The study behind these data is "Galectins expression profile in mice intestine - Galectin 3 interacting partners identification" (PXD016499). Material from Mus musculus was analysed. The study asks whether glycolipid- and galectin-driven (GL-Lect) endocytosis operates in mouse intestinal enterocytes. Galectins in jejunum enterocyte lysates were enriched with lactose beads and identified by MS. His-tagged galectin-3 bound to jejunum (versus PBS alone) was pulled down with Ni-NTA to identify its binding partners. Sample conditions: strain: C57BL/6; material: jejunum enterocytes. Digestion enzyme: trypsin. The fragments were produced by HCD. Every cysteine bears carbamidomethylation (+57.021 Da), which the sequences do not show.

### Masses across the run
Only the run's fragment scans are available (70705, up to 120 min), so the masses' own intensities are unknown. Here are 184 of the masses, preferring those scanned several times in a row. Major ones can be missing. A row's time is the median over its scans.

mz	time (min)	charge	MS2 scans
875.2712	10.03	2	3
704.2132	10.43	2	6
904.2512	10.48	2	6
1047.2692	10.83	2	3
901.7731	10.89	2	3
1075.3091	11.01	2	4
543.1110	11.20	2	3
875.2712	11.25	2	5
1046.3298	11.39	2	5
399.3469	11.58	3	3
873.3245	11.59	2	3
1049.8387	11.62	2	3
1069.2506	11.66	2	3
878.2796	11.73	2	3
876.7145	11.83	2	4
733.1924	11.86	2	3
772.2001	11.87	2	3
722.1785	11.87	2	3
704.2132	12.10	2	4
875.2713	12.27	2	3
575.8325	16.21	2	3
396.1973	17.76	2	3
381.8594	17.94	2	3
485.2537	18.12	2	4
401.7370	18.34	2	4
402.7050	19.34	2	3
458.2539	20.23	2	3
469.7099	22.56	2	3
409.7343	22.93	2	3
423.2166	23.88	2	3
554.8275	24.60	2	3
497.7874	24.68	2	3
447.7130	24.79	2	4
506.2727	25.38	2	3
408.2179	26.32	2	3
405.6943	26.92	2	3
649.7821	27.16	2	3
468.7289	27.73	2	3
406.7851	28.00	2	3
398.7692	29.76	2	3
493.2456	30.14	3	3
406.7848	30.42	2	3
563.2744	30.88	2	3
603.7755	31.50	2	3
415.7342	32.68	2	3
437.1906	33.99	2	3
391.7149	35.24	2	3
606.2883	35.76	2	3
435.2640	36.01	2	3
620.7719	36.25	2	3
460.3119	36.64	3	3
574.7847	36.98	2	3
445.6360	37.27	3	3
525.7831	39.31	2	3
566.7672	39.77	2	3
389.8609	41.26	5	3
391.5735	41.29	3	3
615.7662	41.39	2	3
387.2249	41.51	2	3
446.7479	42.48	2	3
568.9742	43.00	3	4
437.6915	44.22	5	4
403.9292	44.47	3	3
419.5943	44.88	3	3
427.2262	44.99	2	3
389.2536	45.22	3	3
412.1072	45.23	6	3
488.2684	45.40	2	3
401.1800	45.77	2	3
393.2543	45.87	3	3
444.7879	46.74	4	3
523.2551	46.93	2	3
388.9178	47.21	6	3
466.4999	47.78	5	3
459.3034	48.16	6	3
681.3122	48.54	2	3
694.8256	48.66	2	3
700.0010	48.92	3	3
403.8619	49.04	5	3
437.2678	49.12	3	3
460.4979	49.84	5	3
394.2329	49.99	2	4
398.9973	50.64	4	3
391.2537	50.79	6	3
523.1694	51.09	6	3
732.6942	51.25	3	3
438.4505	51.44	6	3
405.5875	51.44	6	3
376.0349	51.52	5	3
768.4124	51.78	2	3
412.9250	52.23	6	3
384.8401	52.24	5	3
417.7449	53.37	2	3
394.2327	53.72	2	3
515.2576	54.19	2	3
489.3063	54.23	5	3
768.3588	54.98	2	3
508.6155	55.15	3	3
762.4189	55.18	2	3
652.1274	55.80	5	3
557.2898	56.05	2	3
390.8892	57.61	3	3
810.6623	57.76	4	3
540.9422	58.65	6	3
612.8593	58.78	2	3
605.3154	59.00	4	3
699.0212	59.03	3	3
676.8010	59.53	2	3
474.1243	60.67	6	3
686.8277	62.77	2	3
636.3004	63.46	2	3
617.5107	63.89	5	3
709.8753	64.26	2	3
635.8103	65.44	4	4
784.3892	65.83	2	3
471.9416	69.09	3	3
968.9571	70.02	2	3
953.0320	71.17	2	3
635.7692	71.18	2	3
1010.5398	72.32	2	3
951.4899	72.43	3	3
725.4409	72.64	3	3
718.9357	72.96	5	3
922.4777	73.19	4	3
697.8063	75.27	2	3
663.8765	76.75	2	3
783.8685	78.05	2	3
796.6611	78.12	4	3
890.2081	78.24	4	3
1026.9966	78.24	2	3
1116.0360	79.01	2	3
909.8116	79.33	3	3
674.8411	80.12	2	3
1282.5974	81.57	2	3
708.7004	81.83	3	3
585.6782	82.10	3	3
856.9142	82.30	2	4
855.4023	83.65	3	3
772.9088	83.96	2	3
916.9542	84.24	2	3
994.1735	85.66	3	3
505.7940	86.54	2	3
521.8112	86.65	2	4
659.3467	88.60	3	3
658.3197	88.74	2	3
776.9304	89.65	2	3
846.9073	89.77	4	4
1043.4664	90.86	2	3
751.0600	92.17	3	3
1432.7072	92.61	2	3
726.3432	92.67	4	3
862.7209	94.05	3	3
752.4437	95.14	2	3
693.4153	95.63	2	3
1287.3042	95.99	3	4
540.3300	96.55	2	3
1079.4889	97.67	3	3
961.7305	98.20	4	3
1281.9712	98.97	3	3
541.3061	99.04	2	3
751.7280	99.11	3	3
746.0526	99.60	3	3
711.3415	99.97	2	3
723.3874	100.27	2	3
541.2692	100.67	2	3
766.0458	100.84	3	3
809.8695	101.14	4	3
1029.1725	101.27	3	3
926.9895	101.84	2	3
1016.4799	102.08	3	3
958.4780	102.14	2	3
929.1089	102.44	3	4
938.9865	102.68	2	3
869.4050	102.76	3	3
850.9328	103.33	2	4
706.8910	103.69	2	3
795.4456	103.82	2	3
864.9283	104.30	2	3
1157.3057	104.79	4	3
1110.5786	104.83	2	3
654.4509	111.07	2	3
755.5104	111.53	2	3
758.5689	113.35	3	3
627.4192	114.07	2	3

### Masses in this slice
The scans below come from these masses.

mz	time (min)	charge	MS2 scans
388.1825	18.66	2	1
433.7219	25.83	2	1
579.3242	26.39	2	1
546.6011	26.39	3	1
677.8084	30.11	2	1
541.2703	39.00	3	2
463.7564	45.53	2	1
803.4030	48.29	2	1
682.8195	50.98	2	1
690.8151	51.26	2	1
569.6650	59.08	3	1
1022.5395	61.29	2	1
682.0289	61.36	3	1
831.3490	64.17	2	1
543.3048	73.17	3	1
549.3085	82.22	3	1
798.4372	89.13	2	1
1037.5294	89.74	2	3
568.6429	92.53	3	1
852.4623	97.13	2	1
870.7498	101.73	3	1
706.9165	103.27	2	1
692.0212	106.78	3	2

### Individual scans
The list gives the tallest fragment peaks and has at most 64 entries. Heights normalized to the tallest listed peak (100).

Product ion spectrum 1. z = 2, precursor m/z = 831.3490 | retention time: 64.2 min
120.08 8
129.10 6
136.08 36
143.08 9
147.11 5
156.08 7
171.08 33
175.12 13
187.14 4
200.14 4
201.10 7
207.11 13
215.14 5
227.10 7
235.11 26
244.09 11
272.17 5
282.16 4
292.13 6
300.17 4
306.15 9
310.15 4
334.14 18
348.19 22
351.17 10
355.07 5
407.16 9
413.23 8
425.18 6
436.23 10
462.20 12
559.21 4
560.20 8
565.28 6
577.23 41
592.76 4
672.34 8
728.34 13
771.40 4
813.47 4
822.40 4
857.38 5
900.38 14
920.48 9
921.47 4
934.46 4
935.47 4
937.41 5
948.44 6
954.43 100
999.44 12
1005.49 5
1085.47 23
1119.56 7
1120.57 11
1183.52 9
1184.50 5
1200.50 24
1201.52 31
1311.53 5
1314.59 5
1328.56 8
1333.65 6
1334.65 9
Fragment ions: 175.12 -> y1+, 436.23 -> y3+, 565.28 -> y4+, 728.34 -> y5+, 857.38 -> y6+, 954.43 -> y7+, 1085.47 -> y8+, 1200.50 -> y9+, 1328.56 -> y10+, 171.08 -> b2+, 334.14 -> b3+, 462.20 -> b4+, 577.23 -> b5+, 1311.53 -> y10-NH3+, 559.21 -> b5-H2O+, 560.20 -> b5-NH3+, 143.08 -> a2+, 306.15 -> a3+, 227.10 -> int. PE, 244.09 -> int. QD, 292.13 -> int. YQ, 407.16 -> int. YQD, 120.08 -> F immonium, 136.08 -> Y immonium
Proposed peptides:
1) (+26.02)-SGYQDMPEYENFR, probability 85%

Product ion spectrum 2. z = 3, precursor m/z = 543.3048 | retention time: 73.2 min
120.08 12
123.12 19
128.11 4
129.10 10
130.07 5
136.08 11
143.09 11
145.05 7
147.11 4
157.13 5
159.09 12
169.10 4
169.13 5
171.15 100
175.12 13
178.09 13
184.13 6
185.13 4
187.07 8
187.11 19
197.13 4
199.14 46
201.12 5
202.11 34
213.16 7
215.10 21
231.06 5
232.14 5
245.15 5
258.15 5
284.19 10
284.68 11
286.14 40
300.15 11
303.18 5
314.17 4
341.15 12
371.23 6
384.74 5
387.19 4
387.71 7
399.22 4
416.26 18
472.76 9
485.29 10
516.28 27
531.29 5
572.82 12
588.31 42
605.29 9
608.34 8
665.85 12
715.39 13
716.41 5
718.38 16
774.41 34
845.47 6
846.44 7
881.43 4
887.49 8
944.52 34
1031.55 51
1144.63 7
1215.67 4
Fragment ions: 175.12 -> y1+, 944.52 -> y8+, 472.76 -> y8++, 1031.55 -> y9+, 516.28 -> y9++, 1144.63 -> y10+, 572.82 -> y10++, 300.15 -> int. AEV
Proposed peptides:
1) IQLELSQVKAEVDR, probability 35%

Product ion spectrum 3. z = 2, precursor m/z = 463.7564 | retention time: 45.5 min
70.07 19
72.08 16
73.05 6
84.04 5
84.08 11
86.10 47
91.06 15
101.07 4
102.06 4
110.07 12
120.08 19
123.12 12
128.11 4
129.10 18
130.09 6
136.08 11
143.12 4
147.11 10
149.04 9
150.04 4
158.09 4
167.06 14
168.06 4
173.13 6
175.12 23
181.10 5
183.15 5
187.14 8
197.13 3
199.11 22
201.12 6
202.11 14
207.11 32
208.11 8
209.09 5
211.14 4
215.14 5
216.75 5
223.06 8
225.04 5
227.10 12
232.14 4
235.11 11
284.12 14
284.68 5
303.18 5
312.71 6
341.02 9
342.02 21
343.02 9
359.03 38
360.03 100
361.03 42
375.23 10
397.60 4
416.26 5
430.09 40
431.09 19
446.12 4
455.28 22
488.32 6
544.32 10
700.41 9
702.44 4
Fragment ions: 175.12 -> y1+, 232.14 -> y2+, 303.18 -> y3+, 416.26 -> y4+, 544.32 -> y5+, 700.41 -> y7+, 227.10 -> b2+, 284.12 -> b3+, 158.09 -> y1-NH3+, 209.09 -> b2-H2O+, 199.11 -> a2+, 72.08 -> V immonium, 84.04 -> E-H2O immonium, 86.10 -> L/I immonium, 101.07 -> Q immonium, 102.06 -> E immonium
Proposed peptides:
1) (+26.02)-EAGVQIAGR, probability 60%

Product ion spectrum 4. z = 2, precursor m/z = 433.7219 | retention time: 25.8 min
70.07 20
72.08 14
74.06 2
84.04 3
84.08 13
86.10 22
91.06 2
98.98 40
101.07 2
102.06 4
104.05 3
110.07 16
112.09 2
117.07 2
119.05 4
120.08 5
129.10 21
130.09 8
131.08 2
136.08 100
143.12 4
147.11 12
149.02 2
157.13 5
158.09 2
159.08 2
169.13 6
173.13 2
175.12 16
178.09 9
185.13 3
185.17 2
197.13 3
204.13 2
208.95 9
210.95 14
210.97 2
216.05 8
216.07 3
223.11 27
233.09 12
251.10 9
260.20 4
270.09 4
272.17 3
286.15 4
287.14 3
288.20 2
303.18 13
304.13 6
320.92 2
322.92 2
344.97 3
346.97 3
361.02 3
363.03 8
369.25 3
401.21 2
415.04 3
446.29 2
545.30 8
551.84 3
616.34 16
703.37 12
Fragment ions: 175.12 -> y1+, 303.18 -> y2+, 545.30 -> y4+, 616.34 -> y5+, 703.37 -> y6+, 251.10 -> b2+, 158.09 -> y1-NH3+, 286.15 -> y2-NH3+, 233.09 -> b2-H2O+, 304.13 -> b3-H2O+, 223.11 -> a2+, 131.08 -> int. SA-CO, 157.13 -> int. AL-CO, 159.08 -> int. SA, 185.13 -> int. AL, 401.21 -> int. SALE, 84.04 -> E-H2O immonium, 86.10 -> L/I immonium, 101.07 -> Q immonium, 102.06 -> E immonium, 112.09 -> R-NH3 immonium, 136.08 -> Y immonium
Proposed peptides:
1) YSALEQR, probability 99%

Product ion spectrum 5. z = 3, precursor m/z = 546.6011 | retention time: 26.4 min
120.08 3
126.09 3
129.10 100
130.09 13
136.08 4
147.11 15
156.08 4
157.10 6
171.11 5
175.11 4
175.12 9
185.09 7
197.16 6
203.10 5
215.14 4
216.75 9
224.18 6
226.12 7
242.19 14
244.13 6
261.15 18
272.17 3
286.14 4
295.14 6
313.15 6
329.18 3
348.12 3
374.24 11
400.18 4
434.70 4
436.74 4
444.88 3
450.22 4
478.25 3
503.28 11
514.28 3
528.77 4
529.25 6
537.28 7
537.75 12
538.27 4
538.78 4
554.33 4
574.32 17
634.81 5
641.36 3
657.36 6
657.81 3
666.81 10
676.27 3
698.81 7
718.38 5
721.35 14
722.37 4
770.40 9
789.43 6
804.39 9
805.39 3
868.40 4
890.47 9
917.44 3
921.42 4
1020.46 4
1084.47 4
Fragment ions: 147.11 -> y1+, 261.15 -> y2+, 374.24 -> y3+, 503.28 -> y4+, 574.32 -> y5+, 721.35 -> y6+, 868.40 -> y7+, 434.70 -> y7++, 1084.47 -> y9+, 698.81 -> y12++, 242.19 -> b2+, 554.33 -> b5+, 641.36 -> b6+, 770.40 -> b7+, 917.44 -> b8+, 129.10 -> y1-H2O+, 130.09 -> y1-NH3+, 244.13 -> y2-NH3+, 657.36 -> y6-CH4SO+, 804.39 -> y7-CH4SO+, 666.81 -> y12-CH4SO++, 224.18 -> b2-H2O+, 450.22 -> b8-H2O++, 295.14 -> int. PSQ-H2O, 313.15 -> int. PSQ, 348.12 -> int. M(+15.99)AE, 400.18 -> int. PSQS
Proposed peptides:
1) KLPSQSEM(+15.99)M(+15.99)AEINK, probability 99%

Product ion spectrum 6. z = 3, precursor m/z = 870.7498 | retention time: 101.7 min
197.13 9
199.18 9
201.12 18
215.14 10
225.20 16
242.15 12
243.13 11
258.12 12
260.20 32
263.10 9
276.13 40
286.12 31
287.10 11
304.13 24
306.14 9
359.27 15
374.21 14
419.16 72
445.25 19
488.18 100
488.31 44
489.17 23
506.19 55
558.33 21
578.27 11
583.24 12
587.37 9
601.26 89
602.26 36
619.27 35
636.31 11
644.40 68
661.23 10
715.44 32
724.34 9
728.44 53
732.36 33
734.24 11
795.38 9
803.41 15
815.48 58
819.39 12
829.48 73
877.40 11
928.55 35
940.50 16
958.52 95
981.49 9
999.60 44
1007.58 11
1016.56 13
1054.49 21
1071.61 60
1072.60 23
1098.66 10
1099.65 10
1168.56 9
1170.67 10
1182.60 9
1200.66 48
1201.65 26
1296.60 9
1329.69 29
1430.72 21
Fragment ions: 260.20 -> y2+, 359.27 -> y3+, 488.31 -> y4+, 587.37 -> y5+, 644.40 -> y6+, 715.44 -> y7+, 829.48 -> y8+, 958.52 -> y9+, 1071.61 -> y10+, 1200.66 -> y11+, 1329.69 -> y12+, 1430.72 -> y13+, 304.13 -> b2+, 419.16 -> b3+, 506.19 -> b4+, 619.27 -> b5+, 732.36 -> b6+, 819.39 -> b7+, 940.50 -> y9-H2O+, 286.12 -> b2-H2O+, 287.10 -> b2-NH3+, 488.18 -> b4-H2O+, 601.26 -> b5-H2O+, 602.26 -> b5-NH3+, 276.13 -> a2+, 201.12 -> int. SL, 215.14 -> int. EL-CO, 243.13 -> int. EL, 263.10 -> int. FD
Proposed peptides:
1) (+42.01)-NFDSLISSNCTEELENAGVEVLK, probability 90%

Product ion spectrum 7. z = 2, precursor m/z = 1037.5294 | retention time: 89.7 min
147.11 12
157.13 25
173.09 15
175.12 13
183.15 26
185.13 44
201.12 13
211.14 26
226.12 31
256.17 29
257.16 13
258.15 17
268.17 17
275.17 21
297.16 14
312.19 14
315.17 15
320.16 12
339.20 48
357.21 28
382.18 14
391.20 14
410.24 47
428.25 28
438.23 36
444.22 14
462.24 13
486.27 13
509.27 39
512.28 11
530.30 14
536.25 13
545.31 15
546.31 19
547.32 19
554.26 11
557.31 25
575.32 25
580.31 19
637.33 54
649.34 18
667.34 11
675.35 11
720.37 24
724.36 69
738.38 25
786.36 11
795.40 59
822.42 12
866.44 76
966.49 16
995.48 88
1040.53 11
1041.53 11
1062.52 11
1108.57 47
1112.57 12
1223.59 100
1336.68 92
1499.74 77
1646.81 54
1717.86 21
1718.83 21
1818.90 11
Fragment ions: 175.12 -> y1+, 1499.74 -> y13+, 1646.81 -> y14+, 1717.86 -> y15+, 258.15 -> b2+, 357.21 -> b3+, 428.25 -> b4+, 575.32 -> b5+, 866.44 -> b15++, 339.20 -> b3-H2O+, 410.24 -> b4-H2O+, 557.31 -> b5-H2O+, 547.32 -> a5+, 226.12 -> int. GAP, 320.16 -> int. GYV
Proposed peptides:
1) KEVAFHCLEGYVLQGAPR, probability 90%

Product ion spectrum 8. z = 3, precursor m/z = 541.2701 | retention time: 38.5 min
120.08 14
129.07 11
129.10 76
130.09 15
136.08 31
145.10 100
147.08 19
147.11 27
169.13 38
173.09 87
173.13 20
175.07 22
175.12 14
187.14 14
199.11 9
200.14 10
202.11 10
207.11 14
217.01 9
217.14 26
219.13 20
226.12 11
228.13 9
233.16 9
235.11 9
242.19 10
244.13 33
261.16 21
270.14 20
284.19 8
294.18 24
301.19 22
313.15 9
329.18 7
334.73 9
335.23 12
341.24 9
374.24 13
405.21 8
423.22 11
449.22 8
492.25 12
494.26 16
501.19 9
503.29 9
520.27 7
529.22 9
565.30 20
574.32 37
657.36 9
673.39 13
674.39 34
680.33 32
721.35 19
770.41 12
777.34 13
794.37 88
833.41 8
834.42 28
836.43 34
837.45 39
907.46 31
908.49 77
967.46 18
Against scan 5, this peptide measures about 15.99 Da lighter. The peaks in common include that scan's b2+, b7+, y1+, y2+, y3+, y4+, y5+ and y6+.
Fragment ions: 147.11 -> y1+, 261.16 -> y2+, 374.24 -> y3+, 503.29 -> y4+, 574.32 -> y5+, 721.35 -> y6+, 242.19 -> b2+, 770.41 -> b7+, 129.10 -> y1-H2O+, 130.09 -> y1-NH3+, 244.13 -> y2-NH3+, 657.36 -> y6-CH4SO+
Proposed peptides:
1) KLPSQSEMM(+15.99)AEINK, probability 85%
Looks chimeric with: SSINDAAEFK (2+), giving 175.07 -> b2+, 294.18 -> y2+, 423.22 -> y3+, 494.26 -> y4+, 565.30 -> y5+, 680.33 -> y6+, 794.37 -> y7+

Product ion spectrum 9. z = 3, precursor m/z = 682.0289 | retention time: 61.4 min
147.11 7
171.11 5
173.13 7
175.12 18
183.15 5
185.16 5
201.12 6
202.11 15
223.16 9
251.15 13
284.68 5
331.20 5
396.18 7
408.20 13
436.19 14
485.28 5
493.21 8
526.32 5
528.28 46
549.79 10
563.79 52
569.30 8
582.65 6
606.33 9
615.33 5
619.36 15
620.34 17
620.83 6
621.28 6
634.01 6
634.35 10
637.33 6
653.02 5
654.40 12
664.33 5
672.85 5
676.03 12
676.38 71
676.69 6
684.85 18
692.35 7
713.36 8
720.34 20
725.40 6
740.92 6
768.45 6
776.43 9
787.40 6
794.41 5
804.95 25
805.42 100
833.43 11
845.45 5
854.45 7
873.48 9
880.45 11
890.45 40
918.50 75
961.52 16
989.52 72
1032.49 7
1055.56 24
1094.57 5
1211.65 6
Fragment ions: 175.12 -> y1+, 619.36 -> y5+, 676.38 -> y6+, 805.42 -> y7+, 918.50 -> y8+, 1055.56 -> y9+, 528.28 -> y9++, 1211.65 -> y11+, 606.33 -> y11++, 740.92 -> y14++, 776.43 -> y15++, 804.95 -> y16++, 873.48 -> y17++, 634.01 -> y19+++, 653.02 -> y20+++, 436.19 -> b5+, 493.21 -> b6+, 621.28 -> b8+, 720.34 -> b9+, 833.43 -> b10+, 890.45 -> b11+, 989.52 -> b12+, 563.79 -> b13++, 620.34 -> b14++, 684.85 -> b15++, 713.36 -> b16++, 787.40 -> y7-H2O+, 569.30 -> y10-NH3++, 408.20 -> a5+, 692.35 -> a9+, 961.52 -> a12+, 676.03 -> parent-H2O+++, 171.11 -> int. LG, 173.13 -> int. IS-CO, 201.12 -> int. IS, 223.16 -> int. HL-CO, 251.15 -> int. HL, 634.35 -> y19+++ 13C
Proposed peptides:
1) SGGPHGAGVLGVHLEGPFISR, probability 99%

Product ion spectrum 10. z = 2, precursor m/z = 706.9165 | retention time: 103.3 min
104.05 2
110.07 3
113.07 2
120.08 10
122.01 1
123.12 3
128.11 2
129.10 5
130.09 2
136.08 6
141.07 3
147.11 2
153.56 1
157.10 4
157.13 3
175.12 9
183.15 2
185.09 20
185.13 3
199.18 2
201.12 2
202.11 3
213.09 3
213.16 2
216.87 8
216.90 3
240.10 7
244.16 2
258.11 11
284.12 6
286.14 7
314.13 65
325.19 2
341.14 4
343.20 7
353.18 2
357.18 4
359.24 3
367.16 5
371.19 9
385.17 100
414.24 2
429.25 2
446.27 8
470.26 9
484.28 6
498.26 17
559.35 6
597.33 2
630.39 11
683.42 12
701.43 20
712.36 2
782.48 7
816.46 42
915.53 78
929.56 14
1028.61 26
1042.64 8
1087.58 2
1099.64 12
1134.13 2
Fragment ions: 175.12 -> y1+, 359.24 -> y3+, 683.42 -> y6+, 782.48 -> y7+, 929.56 -> y8+, 1042.64 -> y9+, 258.11 -> b3+, 371.19 -> b4+, 484.28 -> b5+, 240.10 -> b3-H2O+, 353.18 -> b4-H2O+, 343.20 -> a4+, 120.08 -> F immonium
Proposed peptides:
1) (+42.01)-ASGLLFVPNILAR, probability 75%

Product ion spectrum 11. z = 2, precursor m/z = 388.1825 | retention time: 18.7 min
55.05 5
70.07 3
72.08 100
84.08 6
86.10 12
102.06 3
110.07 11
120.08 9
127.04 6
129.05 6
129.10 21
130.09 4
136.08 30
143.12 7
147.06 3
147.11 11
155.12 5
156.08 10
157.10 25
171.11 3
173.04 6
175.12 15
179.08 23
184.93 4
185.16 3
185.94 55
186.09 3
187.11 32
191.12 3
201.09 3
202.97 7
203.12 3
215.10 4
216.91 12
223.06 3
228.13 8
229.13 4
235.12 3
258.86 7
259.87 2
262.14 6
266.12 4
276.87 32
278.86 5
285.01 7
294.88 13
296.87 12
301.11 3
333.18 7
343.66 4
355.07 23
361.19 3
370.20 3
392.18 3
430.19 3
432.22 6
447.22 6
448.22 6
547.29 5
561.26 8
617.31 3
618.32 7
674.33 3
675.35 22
Fragment ions: 175.12 -> y1+, 361.19 -> y3+, 432.22 -> y4+, 561.26 -> y5+, 215.10 -> b2+, 187.11 -> a2+, 72.08 -> V immonium, 102.06 -> E immonium
Proposed peptides:
1) DVEAADR, probability 90%

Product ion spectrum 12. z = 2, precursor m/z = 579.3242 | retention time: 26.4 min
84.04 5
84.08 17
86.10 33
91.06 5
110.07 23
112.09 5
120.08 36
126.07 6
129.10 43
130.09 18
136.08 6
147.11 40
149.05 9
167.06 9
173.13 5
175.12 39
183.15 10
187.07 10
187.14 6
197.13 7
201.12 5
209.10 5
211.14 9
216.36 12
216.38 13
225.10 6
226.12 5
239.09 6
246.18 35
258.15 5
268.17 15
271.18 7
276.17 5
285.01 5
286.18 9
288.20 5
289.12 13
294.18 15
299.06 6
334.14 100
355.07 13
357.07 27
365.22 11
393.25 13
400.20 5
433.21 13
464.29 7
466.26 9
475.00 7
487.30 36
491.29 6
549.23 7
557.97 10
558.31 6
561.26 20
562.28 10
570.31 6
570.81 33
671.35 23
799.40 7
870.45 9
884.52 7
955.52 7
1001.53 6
Fragment ions: 175.12 -> y1+, 288.20 -> y2+, 487.30 -> y5+, 1001.53 -> y10+, 671.35 -> b6+, 799.40 -> b8+, 400.20 -> b8++, 870.45 -> b9+, 271.18 -> y2-NH3+, 570.31 -> parent-H2O++, 570.81 -> parent-NH3++, 84.04 -> Q-NH3 immonium, 86.10 -> L/I immonium, 112.09 -> R-NH3 immonium
Proposed peptides:
1) RSQALDGAAIR, probability 98%

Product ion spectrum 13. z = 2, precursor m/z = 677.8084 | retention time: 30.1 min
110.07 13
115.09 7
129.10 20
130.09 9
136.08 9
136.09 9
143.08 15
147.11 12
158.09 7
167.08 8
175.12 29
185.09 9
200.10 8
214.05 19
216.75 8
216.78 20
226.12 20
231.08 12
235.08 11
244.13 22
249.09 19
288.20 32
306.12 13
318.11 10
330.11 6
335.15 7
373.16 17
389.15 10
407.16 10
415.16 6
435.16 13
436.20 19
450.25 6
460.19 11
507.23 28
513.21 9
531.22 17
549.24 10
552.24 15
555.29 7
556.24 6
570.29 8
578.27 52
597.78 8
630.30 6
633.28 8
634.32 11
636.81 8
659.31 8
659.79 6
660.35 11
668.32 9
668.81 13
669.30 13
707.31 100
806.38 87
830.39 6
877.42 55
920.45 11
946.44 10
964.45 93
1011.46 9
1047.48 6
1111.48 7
Fragment ions: 175.12 -> y1+, 335.15 -> y2+, 436.20 -> y3+, 507.23 -> y4+, 578.27 -> y5+, 707.31 -> y6+, 806.38 -> y7+, 877.42 -> y8+, 964.45 -> y9+, 1111.48 -> y10+, 143.08 -> b2+, 244.13 -> b3+, 158.09 -> y1-NH3+, 946.44 -> y9-H2O+, 1047.48 -> y10-CH4SO+, 633.28 -> y12-H2O++, 226.12 -> b3-H2O+, 373.16 -> b4-H2O+, 460.19 -> b5-H2O+, 531.22 -> b6-H2O+, 630.30 -> b7-H2O+, 115.09 -> a2+, 231.08 -> int. TM(+15.99)-H2O, 235.08 -> int. M(+15.99)S, 249.09 -> int. TM(+15.99)
Proposed peptides:
1) AATM(+15.99)SAVEAATCR, probability 99%

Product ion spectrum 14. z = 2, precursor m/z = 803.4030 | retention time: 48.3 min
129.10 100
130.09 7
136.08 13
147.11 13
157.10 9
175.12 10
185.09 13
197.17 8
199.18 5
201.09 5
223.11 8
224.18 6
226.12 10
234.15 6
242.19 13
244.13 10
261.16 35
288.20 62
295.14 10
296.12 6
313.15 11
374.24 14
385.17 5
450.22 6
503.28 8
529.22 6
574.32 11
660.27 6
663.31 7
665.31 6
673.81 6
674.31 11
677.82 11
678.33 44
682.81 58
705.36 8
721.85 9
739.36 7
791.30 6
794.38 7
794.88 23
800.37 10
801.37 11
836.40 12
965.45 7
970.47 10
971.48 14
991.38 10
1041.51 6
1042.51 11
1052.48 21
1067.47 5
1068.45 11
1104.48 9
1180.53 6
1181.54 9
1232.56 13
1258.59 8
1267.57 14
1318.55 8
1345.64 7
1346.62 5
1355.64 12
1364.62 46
Compared with scan 8, the neutral mass is about 16.00 Da lighter. Shared peaks include scan 8's b2+, y1+, y2+, y3+, y4+ and y5+. Shifted by that mass: that scan's y6+ to 705.36.
Fragment ions: 147.11 -> y1+, 261.16 -> y2+, 374.24 -> y3+, 503.28 -> y4+, 574.32 -> y5+, 705.36 -> y6+, 836.40 -> y7+, 965.45 -> y8+, 1052.48 -> y9+, 1180.53 -> y10+, 1267.57 -> y11+, 1364.62 -> y12+, 682.81 -> y12++, 739.36 -> y13++, 242.19 -> b2+, 1232.56 -> b11+, 1345.64 -> b12+, 129.10 -> y1-H2O+, 130.09 -> y1-NH3+, 244.13 -> y2-NH3+, 1346.62 -> y12-H2O+, 673.81 -> y12-H2O++, 674.31 -> y12-NH3++, 224.18 -> b2-H2O+, 794.88 -> parent-NH3++, 157.10 -> int. PS-CO, 185.09 -> int. PS, 201.09 -> int. AE, 295.14 -> int. PSQ-H2O, 313.15 -> int. PSQ, 529.22 -> int. PSQSE, 660.27 -> int. PSQSEM, 1181.54 -> y10+ 13C
Proposed peptides:
1) KLPSQSEMMAEINK, probability 99%

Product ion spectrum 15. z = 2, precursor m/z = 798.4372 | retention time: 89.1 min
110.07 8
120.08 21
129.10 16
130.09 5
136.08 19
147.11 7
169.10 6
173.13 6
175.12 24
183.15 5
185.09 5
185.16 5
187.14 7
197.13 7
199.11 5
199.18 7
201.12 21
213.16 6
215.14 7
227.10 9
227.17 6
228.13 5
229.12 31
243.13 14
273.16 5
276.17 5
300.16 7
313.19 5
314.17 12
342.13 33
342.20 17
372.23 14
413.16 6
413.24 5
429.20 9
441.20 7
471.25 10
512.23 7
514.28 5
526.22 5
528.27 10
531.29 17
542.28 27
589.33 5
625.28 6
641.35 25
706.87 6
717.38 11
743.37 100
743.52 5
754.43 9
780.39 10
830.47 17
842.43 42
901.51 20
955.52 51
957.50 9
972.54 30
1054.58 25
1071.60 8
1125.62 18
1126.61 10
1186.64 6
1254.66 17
Fragment ions: 175.12 -> y1+, 531.29 -> y4+, 743.37 -> y6+, 842.43 -> y7+, 955.52 -> y8+, 1054.58 -> y9+, 1125.62 -> y10+, 1254.66 -> y11+, 229.12 -> b2+, 342.20 -> b3+, 471.25 -> b4+, 542.28 -> b5+, 641.35 -> b6+, 754.43 -> b7+, 201.12 -> a2+, 514.28 -> a5+, 185.16 -> int. VL-CO, 197.13 -> int. VP, 199.18 -> int. LI-CO, 213.16 -> int. VL, 215.14 -> int. IE-CO, 227.17 -> int. LI, 228.13 -> int. QV, 243.13 -> int. IE, 300.16 -> int. EAV, 314.17 -> int. IEA, 413.24 -> int. IEAV
Proposed peptides:
1) DLIEAVLVPDQVER, probability 99%

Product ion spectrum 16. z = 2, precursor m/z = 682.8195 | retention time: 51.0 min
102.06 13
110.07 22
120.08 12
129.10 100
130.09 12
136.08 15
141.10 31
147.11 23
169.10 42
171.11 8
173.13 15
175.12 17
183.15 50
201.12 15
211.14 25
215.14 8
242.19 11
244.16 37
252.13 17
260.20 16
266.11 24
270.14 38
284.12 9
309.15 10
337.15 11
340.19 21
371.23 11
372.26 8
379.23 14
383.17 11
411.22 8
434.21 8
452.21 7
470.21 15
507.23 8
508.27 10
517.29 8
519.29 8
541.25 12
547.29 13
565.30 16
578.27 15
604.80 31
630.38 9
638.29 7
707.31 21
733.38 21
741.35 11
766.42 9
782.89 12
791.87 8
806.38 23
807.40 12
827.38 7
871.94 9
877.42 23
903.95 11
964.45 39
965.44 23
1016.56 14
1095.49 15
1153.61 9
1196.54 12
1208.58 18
Relative to scan 13, this peptide measures about 10.02 Da heavier. Recurring here: scan 13's y1+, y4+, y5+, y6+, y7+, y8+ and y9+.
Fragment ions: 175.12 -> y1+, 507.23 -> y4+, 578.27 -> y5+, 707.31 -> y6+, 806.38 -> y7+, 877.42 -> y8+, 964.45 -> y9+, 1095.49 -> y10+, 1196.54 -> y11+, 169.10 -> b2+, 270.14 -> b3+, 252.13 -> b3-H2O+, 383.17 -> b4-H2O+, 470.21 -> b5-H2O+, 541.25 -> b6-H2O+, 141.10 -> a2+, 102.06 -> E immonium
Proposed peptides:
1) (+26.02)-AATMSAVEAATCR, probability 85%

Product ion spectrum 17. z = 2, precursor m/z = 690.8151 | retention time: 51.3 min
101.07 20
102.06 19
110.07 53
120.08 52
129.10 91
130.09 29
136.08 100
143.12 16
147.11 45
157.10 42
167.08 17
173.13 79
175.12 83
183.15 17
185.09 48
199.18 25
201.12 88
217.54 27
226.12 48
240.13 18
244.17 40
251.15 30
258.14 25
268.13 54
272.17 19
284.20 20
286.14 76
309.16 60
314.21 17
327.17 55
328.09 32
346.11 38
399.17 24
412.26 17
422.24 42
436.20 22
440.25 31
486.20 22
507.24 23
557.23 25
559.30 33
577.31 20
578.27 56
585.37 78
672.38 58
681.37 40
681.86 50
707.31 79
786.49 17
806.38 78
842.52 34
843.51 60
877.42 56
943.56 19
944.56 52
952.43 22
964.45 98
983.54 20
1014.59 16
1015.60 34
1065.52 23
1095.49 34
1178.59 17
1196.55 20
Compared with scan 16, this peptide measures about 15.99 Da heavier. The peaks in common include that scan's y4+, y5+, y6+, y7+, y8+, y9+, y10+ and y11+. Shifted by that mass: scan 16's b2+ to 185.09, b3+ to 286.14.
Fragment ions: 175.12 -> y1+, 436.20 -> y3+, 507.24 -> y4+, 578.27 -> y5+, 707.31 -> y6+, 806.38 -> y7+, 877.42 -> y8+, 964.45 -> y9+, 1095.49 -> y10+, 1196.55 -> y11+, 185.09 -> b2+, 286.14 -> b3+, 167.08 -> b2-H2O+, 268.13 -> b3-H2O+, 399.17 -> b4-H2O+, 486.20 -> b5-H2O+, 557.23 -> b6-H2O+, 157.10 -> a2+, 258.14 -> a3+, 102.06 -> E immonium
Proposed peptides:
1) (+42.01)-AATMSAVEAATCR, probability 85%

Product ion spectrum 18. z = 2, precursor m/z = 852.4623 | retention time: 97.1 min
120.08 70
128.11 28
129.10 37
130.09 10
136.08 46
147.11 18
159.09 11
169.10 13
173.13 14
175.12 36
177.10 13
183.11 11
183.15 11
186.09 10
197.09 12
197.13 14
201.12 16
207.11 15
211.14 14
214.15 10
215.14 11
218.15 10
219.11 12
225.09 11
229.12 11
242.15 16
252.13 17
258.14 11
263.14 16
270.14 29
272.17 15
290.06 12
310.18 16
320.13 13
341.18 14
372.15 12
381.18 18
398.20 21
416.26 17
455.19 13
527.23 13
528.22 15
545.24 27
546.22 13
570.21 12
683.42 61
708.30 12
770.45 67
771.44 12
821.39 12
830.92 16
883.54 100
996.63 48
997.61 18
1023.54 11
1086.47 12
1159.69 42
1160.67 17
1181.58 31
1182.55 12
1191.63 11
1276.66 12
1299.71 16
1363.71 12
Fragment ions: 175.12 -> y1+, 416.26 -> y3+, 683.42 -> y6+, 770.45 -> y7+, 883.54 -> y8+, 996.63 -> y9+, 1159.69 -> y10+, 270.14 -> b2+, 341.18 -> b3+, 398.20 -> b4+, 545.24 -> b5+, 708.30 -> b6+, 821.39 -> b7+, 252.13 -> b2-H2O+, 381.18 -> b4-NH3+, 527.23 -> b5-H2O+, 528.22 -> b5-NH3+, 128.11 -> a1+, 242.15 -> a2+, 169.10 -> int. PA, 173.13 -> int. LS-CO, 183.11 -> int. LS-H2O, 186.09 -> int. NA, 201.12 -> int. LS, 136.08 -> Y immonium
Proposed peptides:
1) (+42.01)-INAGM(+15.99)YILSPAVLQR, probability 85%

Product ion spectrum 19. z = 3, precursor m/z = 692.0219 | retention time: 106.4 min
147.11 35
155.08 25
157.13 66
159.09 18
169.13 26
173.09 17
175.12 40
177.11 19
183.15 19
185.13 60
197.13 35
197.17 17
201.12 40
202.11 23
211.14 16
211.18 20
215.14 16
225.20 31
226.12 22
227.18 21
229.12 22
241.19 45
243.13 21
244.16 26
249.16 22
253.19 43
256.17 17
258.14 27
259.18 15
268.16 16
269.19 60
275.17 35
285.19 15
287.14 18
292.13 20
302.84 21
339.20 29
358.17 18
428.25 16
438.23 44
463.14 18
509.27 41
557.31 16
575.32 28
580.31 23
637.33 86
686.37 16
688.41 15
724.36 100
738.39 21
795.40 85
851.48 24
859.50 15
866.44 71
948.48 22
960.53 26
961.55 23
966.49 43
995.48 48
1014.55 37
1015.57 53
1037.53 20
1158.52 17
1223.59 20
The same neutral mass as scan 7, at another charge, but 17 min later. Recurring here: scan 7's b2+, b4+, b5+, b15++ and y1+.
Fragment ions: 175.12 -> y1+, 960.53 -> y9+, 258.14 -> b2+, 428.25 -> b4+, 575.32 -> b5+, 866.44 -> b15++, 339.20 -> b3-H2O+, 557.31 -> b5-H2O+, 1037.53 -> parent++
Proposed peptides:
1) KEVAFHCLEGYVLQGAPR, probability 90%

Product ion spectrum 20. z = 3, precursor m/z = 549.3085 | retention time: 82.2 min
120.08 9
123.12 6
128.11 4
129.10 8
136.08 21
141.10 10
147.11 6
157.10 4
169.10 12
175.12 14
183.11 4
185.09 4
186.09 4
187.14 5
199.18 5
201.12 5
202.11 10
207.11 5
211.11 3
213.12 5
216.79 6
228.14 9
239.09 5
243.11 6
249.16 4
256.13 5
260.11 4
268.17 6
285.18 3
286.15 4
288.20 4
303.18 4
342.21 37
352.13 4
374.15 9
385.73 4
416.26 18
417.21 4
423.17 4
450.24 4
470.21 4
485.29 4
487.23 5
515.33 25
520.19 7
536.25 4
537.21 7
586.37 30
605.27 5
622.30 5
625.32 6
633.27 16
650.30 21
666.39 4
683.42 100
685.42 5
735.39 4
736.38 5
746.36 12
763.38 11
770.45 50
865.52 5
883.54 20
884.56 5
Against scan 18, the neutral mass is about 58.01 Da lighter. Recurring here: scan 18's y1+, y3+, y6+, y7+ and y8+. Shifted by that mass: scan 18's b5+ to 487.23, b6+ to 650.30, b7+ to 763.38.
Fragment ions: 175.12 -> y1+, 303.18 -> y2+, 416.26 -> y3+, 515.33 -> y4+, 586.37 -> y5+, 683.42 -> y6+, 342.21 -> y6++, 770.45 -> y7+, 385.73 -> y7++, 883.54 -> y8+, 228.14 -> b2+, 487.23 -> b5+, 650.30 -> b6+, 763.38 -> b7+, 286.15 -> y2-NH3+, 666.39 -> y6-NH3+, 211.11 -> b2-NH3+, 470.21 -> b5-NH3+, 633.27 -> b6-NH3+, 746.36 -> b7-NH3+, 622.30 -> a6+, 735.39 -> a7+, 141.10 -> int. PA-CO, 157.10 -> int. SP-CO, 169.10 -> int. PA, 183.11 -> int. LS-H2O, 185.09 -> int. SP, 186.09 -> int. NA, 201.12 -> int. LS, 243.11 -> int. NAG, 256.13 -> int. SPA, 260.11 -> int. AGM, 268.17 -> int. PAV, 352.13 -> int. GMY, 374.15 -> int. NAGM, 423.17 -> int. AGMY, 136.08 -> Y immonium
Proposed peptides:
1) INAGMYILSPAVLQR, probability 99%

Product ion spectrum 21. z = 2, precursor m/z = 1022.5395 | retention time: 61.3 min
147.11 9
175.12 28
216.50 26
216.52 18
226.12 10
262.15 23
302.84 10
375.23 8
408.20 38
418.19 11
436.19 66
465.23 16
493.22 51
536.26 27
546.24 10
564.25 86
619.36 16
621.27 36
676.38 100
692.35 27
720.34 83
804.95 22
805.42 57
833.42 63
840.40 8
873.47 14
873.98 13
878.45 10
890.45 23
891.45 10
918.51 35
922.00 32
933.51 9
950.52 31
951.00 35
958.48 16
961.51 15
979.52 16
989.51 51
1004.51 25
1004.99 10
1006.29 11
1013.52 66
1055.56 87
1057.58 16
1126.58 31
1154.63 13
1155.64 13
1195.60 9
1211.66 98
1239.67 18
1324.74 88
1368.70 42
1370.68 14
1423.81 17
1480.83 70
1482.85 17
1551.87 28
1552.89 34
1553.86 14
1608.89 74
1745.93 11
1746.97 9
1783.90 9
Same neutral mass as scan 9, in a different charge state and at about the same time. Recurring here: scan 9's y5+, y6+, y7+, y8+, y9+, y11+, y16++ and y17++.
Fragment ions: 175.12 -> y1+, 262.15 -> y2+, 375.23 -> y3+, 619.36 -> y5+, 676.38 -> y6+, 805.42 -> y7+, 918.51 -> y8+, 1055.56 -> y9+, 1154.63 -> y10+, 1211.66 -> y11+, 1324.74 -> y12+, 1423.81 -> y13+, 1480.83 -> y14+, 1551.87 -> y15+, 1608.89 -> y16+, 804.95 -> y16++, 1745.93 -> y17+, 873.47 -> y17++, 922.00 -> y18++, 950.52 -> y19++, 436.19 -> b5+, 493.22 -> b6+, 564.25 -> b7+, 621.27 -> b8+, 720.34 -> b9+, 833.42 -> b10+, 890.45 -> b11+, 989.51 -> b12+, 1126.58 -> b13+, 1239.67 -> b14+, 1368.70 -> b15+, 418.19 -> b5-H2O+, 546.24 -> b7-H2O+, 408.20 -> a5+, 536.26 -> a7+, 692.35 -> a9+, 1013.52 -> parent-H2O++, 1552.89 -> y15+ 13C
Proposed peptides:
1) SGGPHGAGVLGVHLEGPFISR, probability 99%

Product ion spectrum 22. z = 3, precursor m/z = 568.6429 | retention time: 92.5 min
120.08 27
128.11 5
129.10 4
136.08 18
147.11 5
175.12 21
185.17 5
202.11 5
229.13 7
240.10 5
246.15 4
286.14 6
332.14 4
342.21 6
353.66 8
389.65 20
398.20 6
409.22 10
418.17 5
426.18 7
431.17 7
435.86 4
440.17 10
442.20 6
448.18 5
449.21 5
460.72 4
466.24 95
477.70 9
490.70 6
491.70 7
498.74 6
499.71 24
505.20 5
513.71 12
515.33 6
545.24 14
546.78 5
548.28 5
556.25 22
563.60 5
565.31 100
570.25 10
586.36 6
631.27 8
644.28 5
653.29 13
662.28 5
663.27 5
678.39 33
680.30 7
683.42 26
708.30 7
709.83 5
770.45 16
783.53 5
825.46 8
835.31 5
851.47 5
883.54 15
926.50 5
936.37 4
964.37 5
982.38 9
The same neutral mass as scan 18, in a different charge state, but 5 min earlier. Shared peaks include that scan's b4+, b5+, b6+, y1+, y6+, y7+ and y8+.
Fragment ions: 175.12 -> y1+, 515.33 -> y4+, 586.36 -> y5+, 683.42 -> y6+, 342.21 -> y6++, 770.45 -> y7+, 883.54 -> y8+, 398.20 -> b4+, 545.24 -> b5+, 708.30 -> b6+, 128.11 -> a1+, 136.08 -> Y immonium
Proposed peptides:
1) (+42.01)-INAGM(+15.99)YILSPAVLQR, probability 85%

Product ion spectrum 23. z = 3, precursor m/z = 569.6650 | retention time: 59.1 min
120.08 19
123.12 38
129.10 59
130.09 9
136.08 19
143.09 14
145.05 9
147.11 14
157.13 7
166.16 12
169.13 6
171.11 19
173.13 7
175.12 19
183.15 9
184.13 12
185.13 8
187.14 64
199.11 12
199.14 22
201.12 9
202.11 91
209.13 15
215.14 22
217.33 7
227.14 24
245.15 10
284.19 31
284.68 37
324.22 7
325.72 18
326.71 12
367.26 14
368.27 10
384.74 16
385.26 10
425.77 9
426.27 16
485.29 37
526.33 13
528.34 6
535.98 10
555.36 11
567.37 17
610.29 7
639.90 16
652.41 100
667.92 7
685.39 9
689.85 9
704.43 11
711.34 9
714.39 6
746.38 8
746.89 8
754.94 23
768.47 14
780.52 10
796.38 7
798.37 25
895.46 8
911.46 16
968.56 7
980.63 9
Fragment ions: 175.12 -> y1+, 385.26 -> y3+, 555.36 -> y5+, 652.41 -> y6+, 326.71 -> y6++, 780.52 -> y7+, 980.63 -> y9+, 639.90 -> y13++, 704.43 -> y14++, 754.94 -> y15++, 535.98 -> y16+++, 199.11 -> b2+, 796.38 -> b9-H2O+, 171.11 -> a2+, 426.27 -> int. SLKP
Proposed peptides:
1) TPTEGGALSLKPGLPIR, probability 99%

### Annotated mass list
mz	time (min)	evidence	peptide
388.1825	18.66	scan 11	DVEAADR
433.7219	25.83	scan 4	YSALEQR
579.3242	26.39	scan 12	RSQALDGAAIR
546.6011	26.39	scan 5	KLPSQSEM(+15.99)M(+15.99)AEINK
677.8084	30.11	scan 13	AATM(+15.99)SAVEAATCR
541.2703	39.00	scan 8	KLPSQSEMM(+15.99)AEINK
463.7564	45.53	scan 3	(+26.02)-EAGVQIAGR (uncertain)
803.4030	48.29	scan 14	KLPSQSEMMAEINK
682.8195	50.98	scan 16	(+26.02)-AATMSAVEAATCR
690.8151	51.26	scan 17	(+42.01)-AATMSAVEAATCR
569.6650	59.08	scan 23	TPTEGGALSLKPGLPIR
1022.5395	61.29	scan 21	SGGPHGAGVLGVHLEGPFISR
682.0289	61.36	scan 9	SGGPHGAGVLGVHLEGPFISR
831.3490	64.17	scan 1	(+26.02)-SGYQDMPEYENFR
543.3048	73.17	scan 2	IQLELSQVKAEVDR (only a guess)
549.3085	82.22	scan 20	INAGMYILSPAVLQR
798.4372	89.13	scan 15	DLIEAVLVPDQVER
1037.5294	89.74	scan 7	KEVAFHCLEGYVLQGAPR
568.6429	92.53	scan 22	(+42.01)-INAGM(+15.99)YILSPAVLQR
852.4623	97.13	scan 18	(+42.01)-INAGM(+15.99)YILSPAVLQR
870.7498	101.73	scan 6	(+42.01)-NFDSLISSNCTEELENAGVEVLK
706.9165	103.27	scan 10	(+42.01)-ASGLLFVPNILAR (uncertain)
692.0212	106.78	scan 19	KEVAFHCLEGYVLQGAPR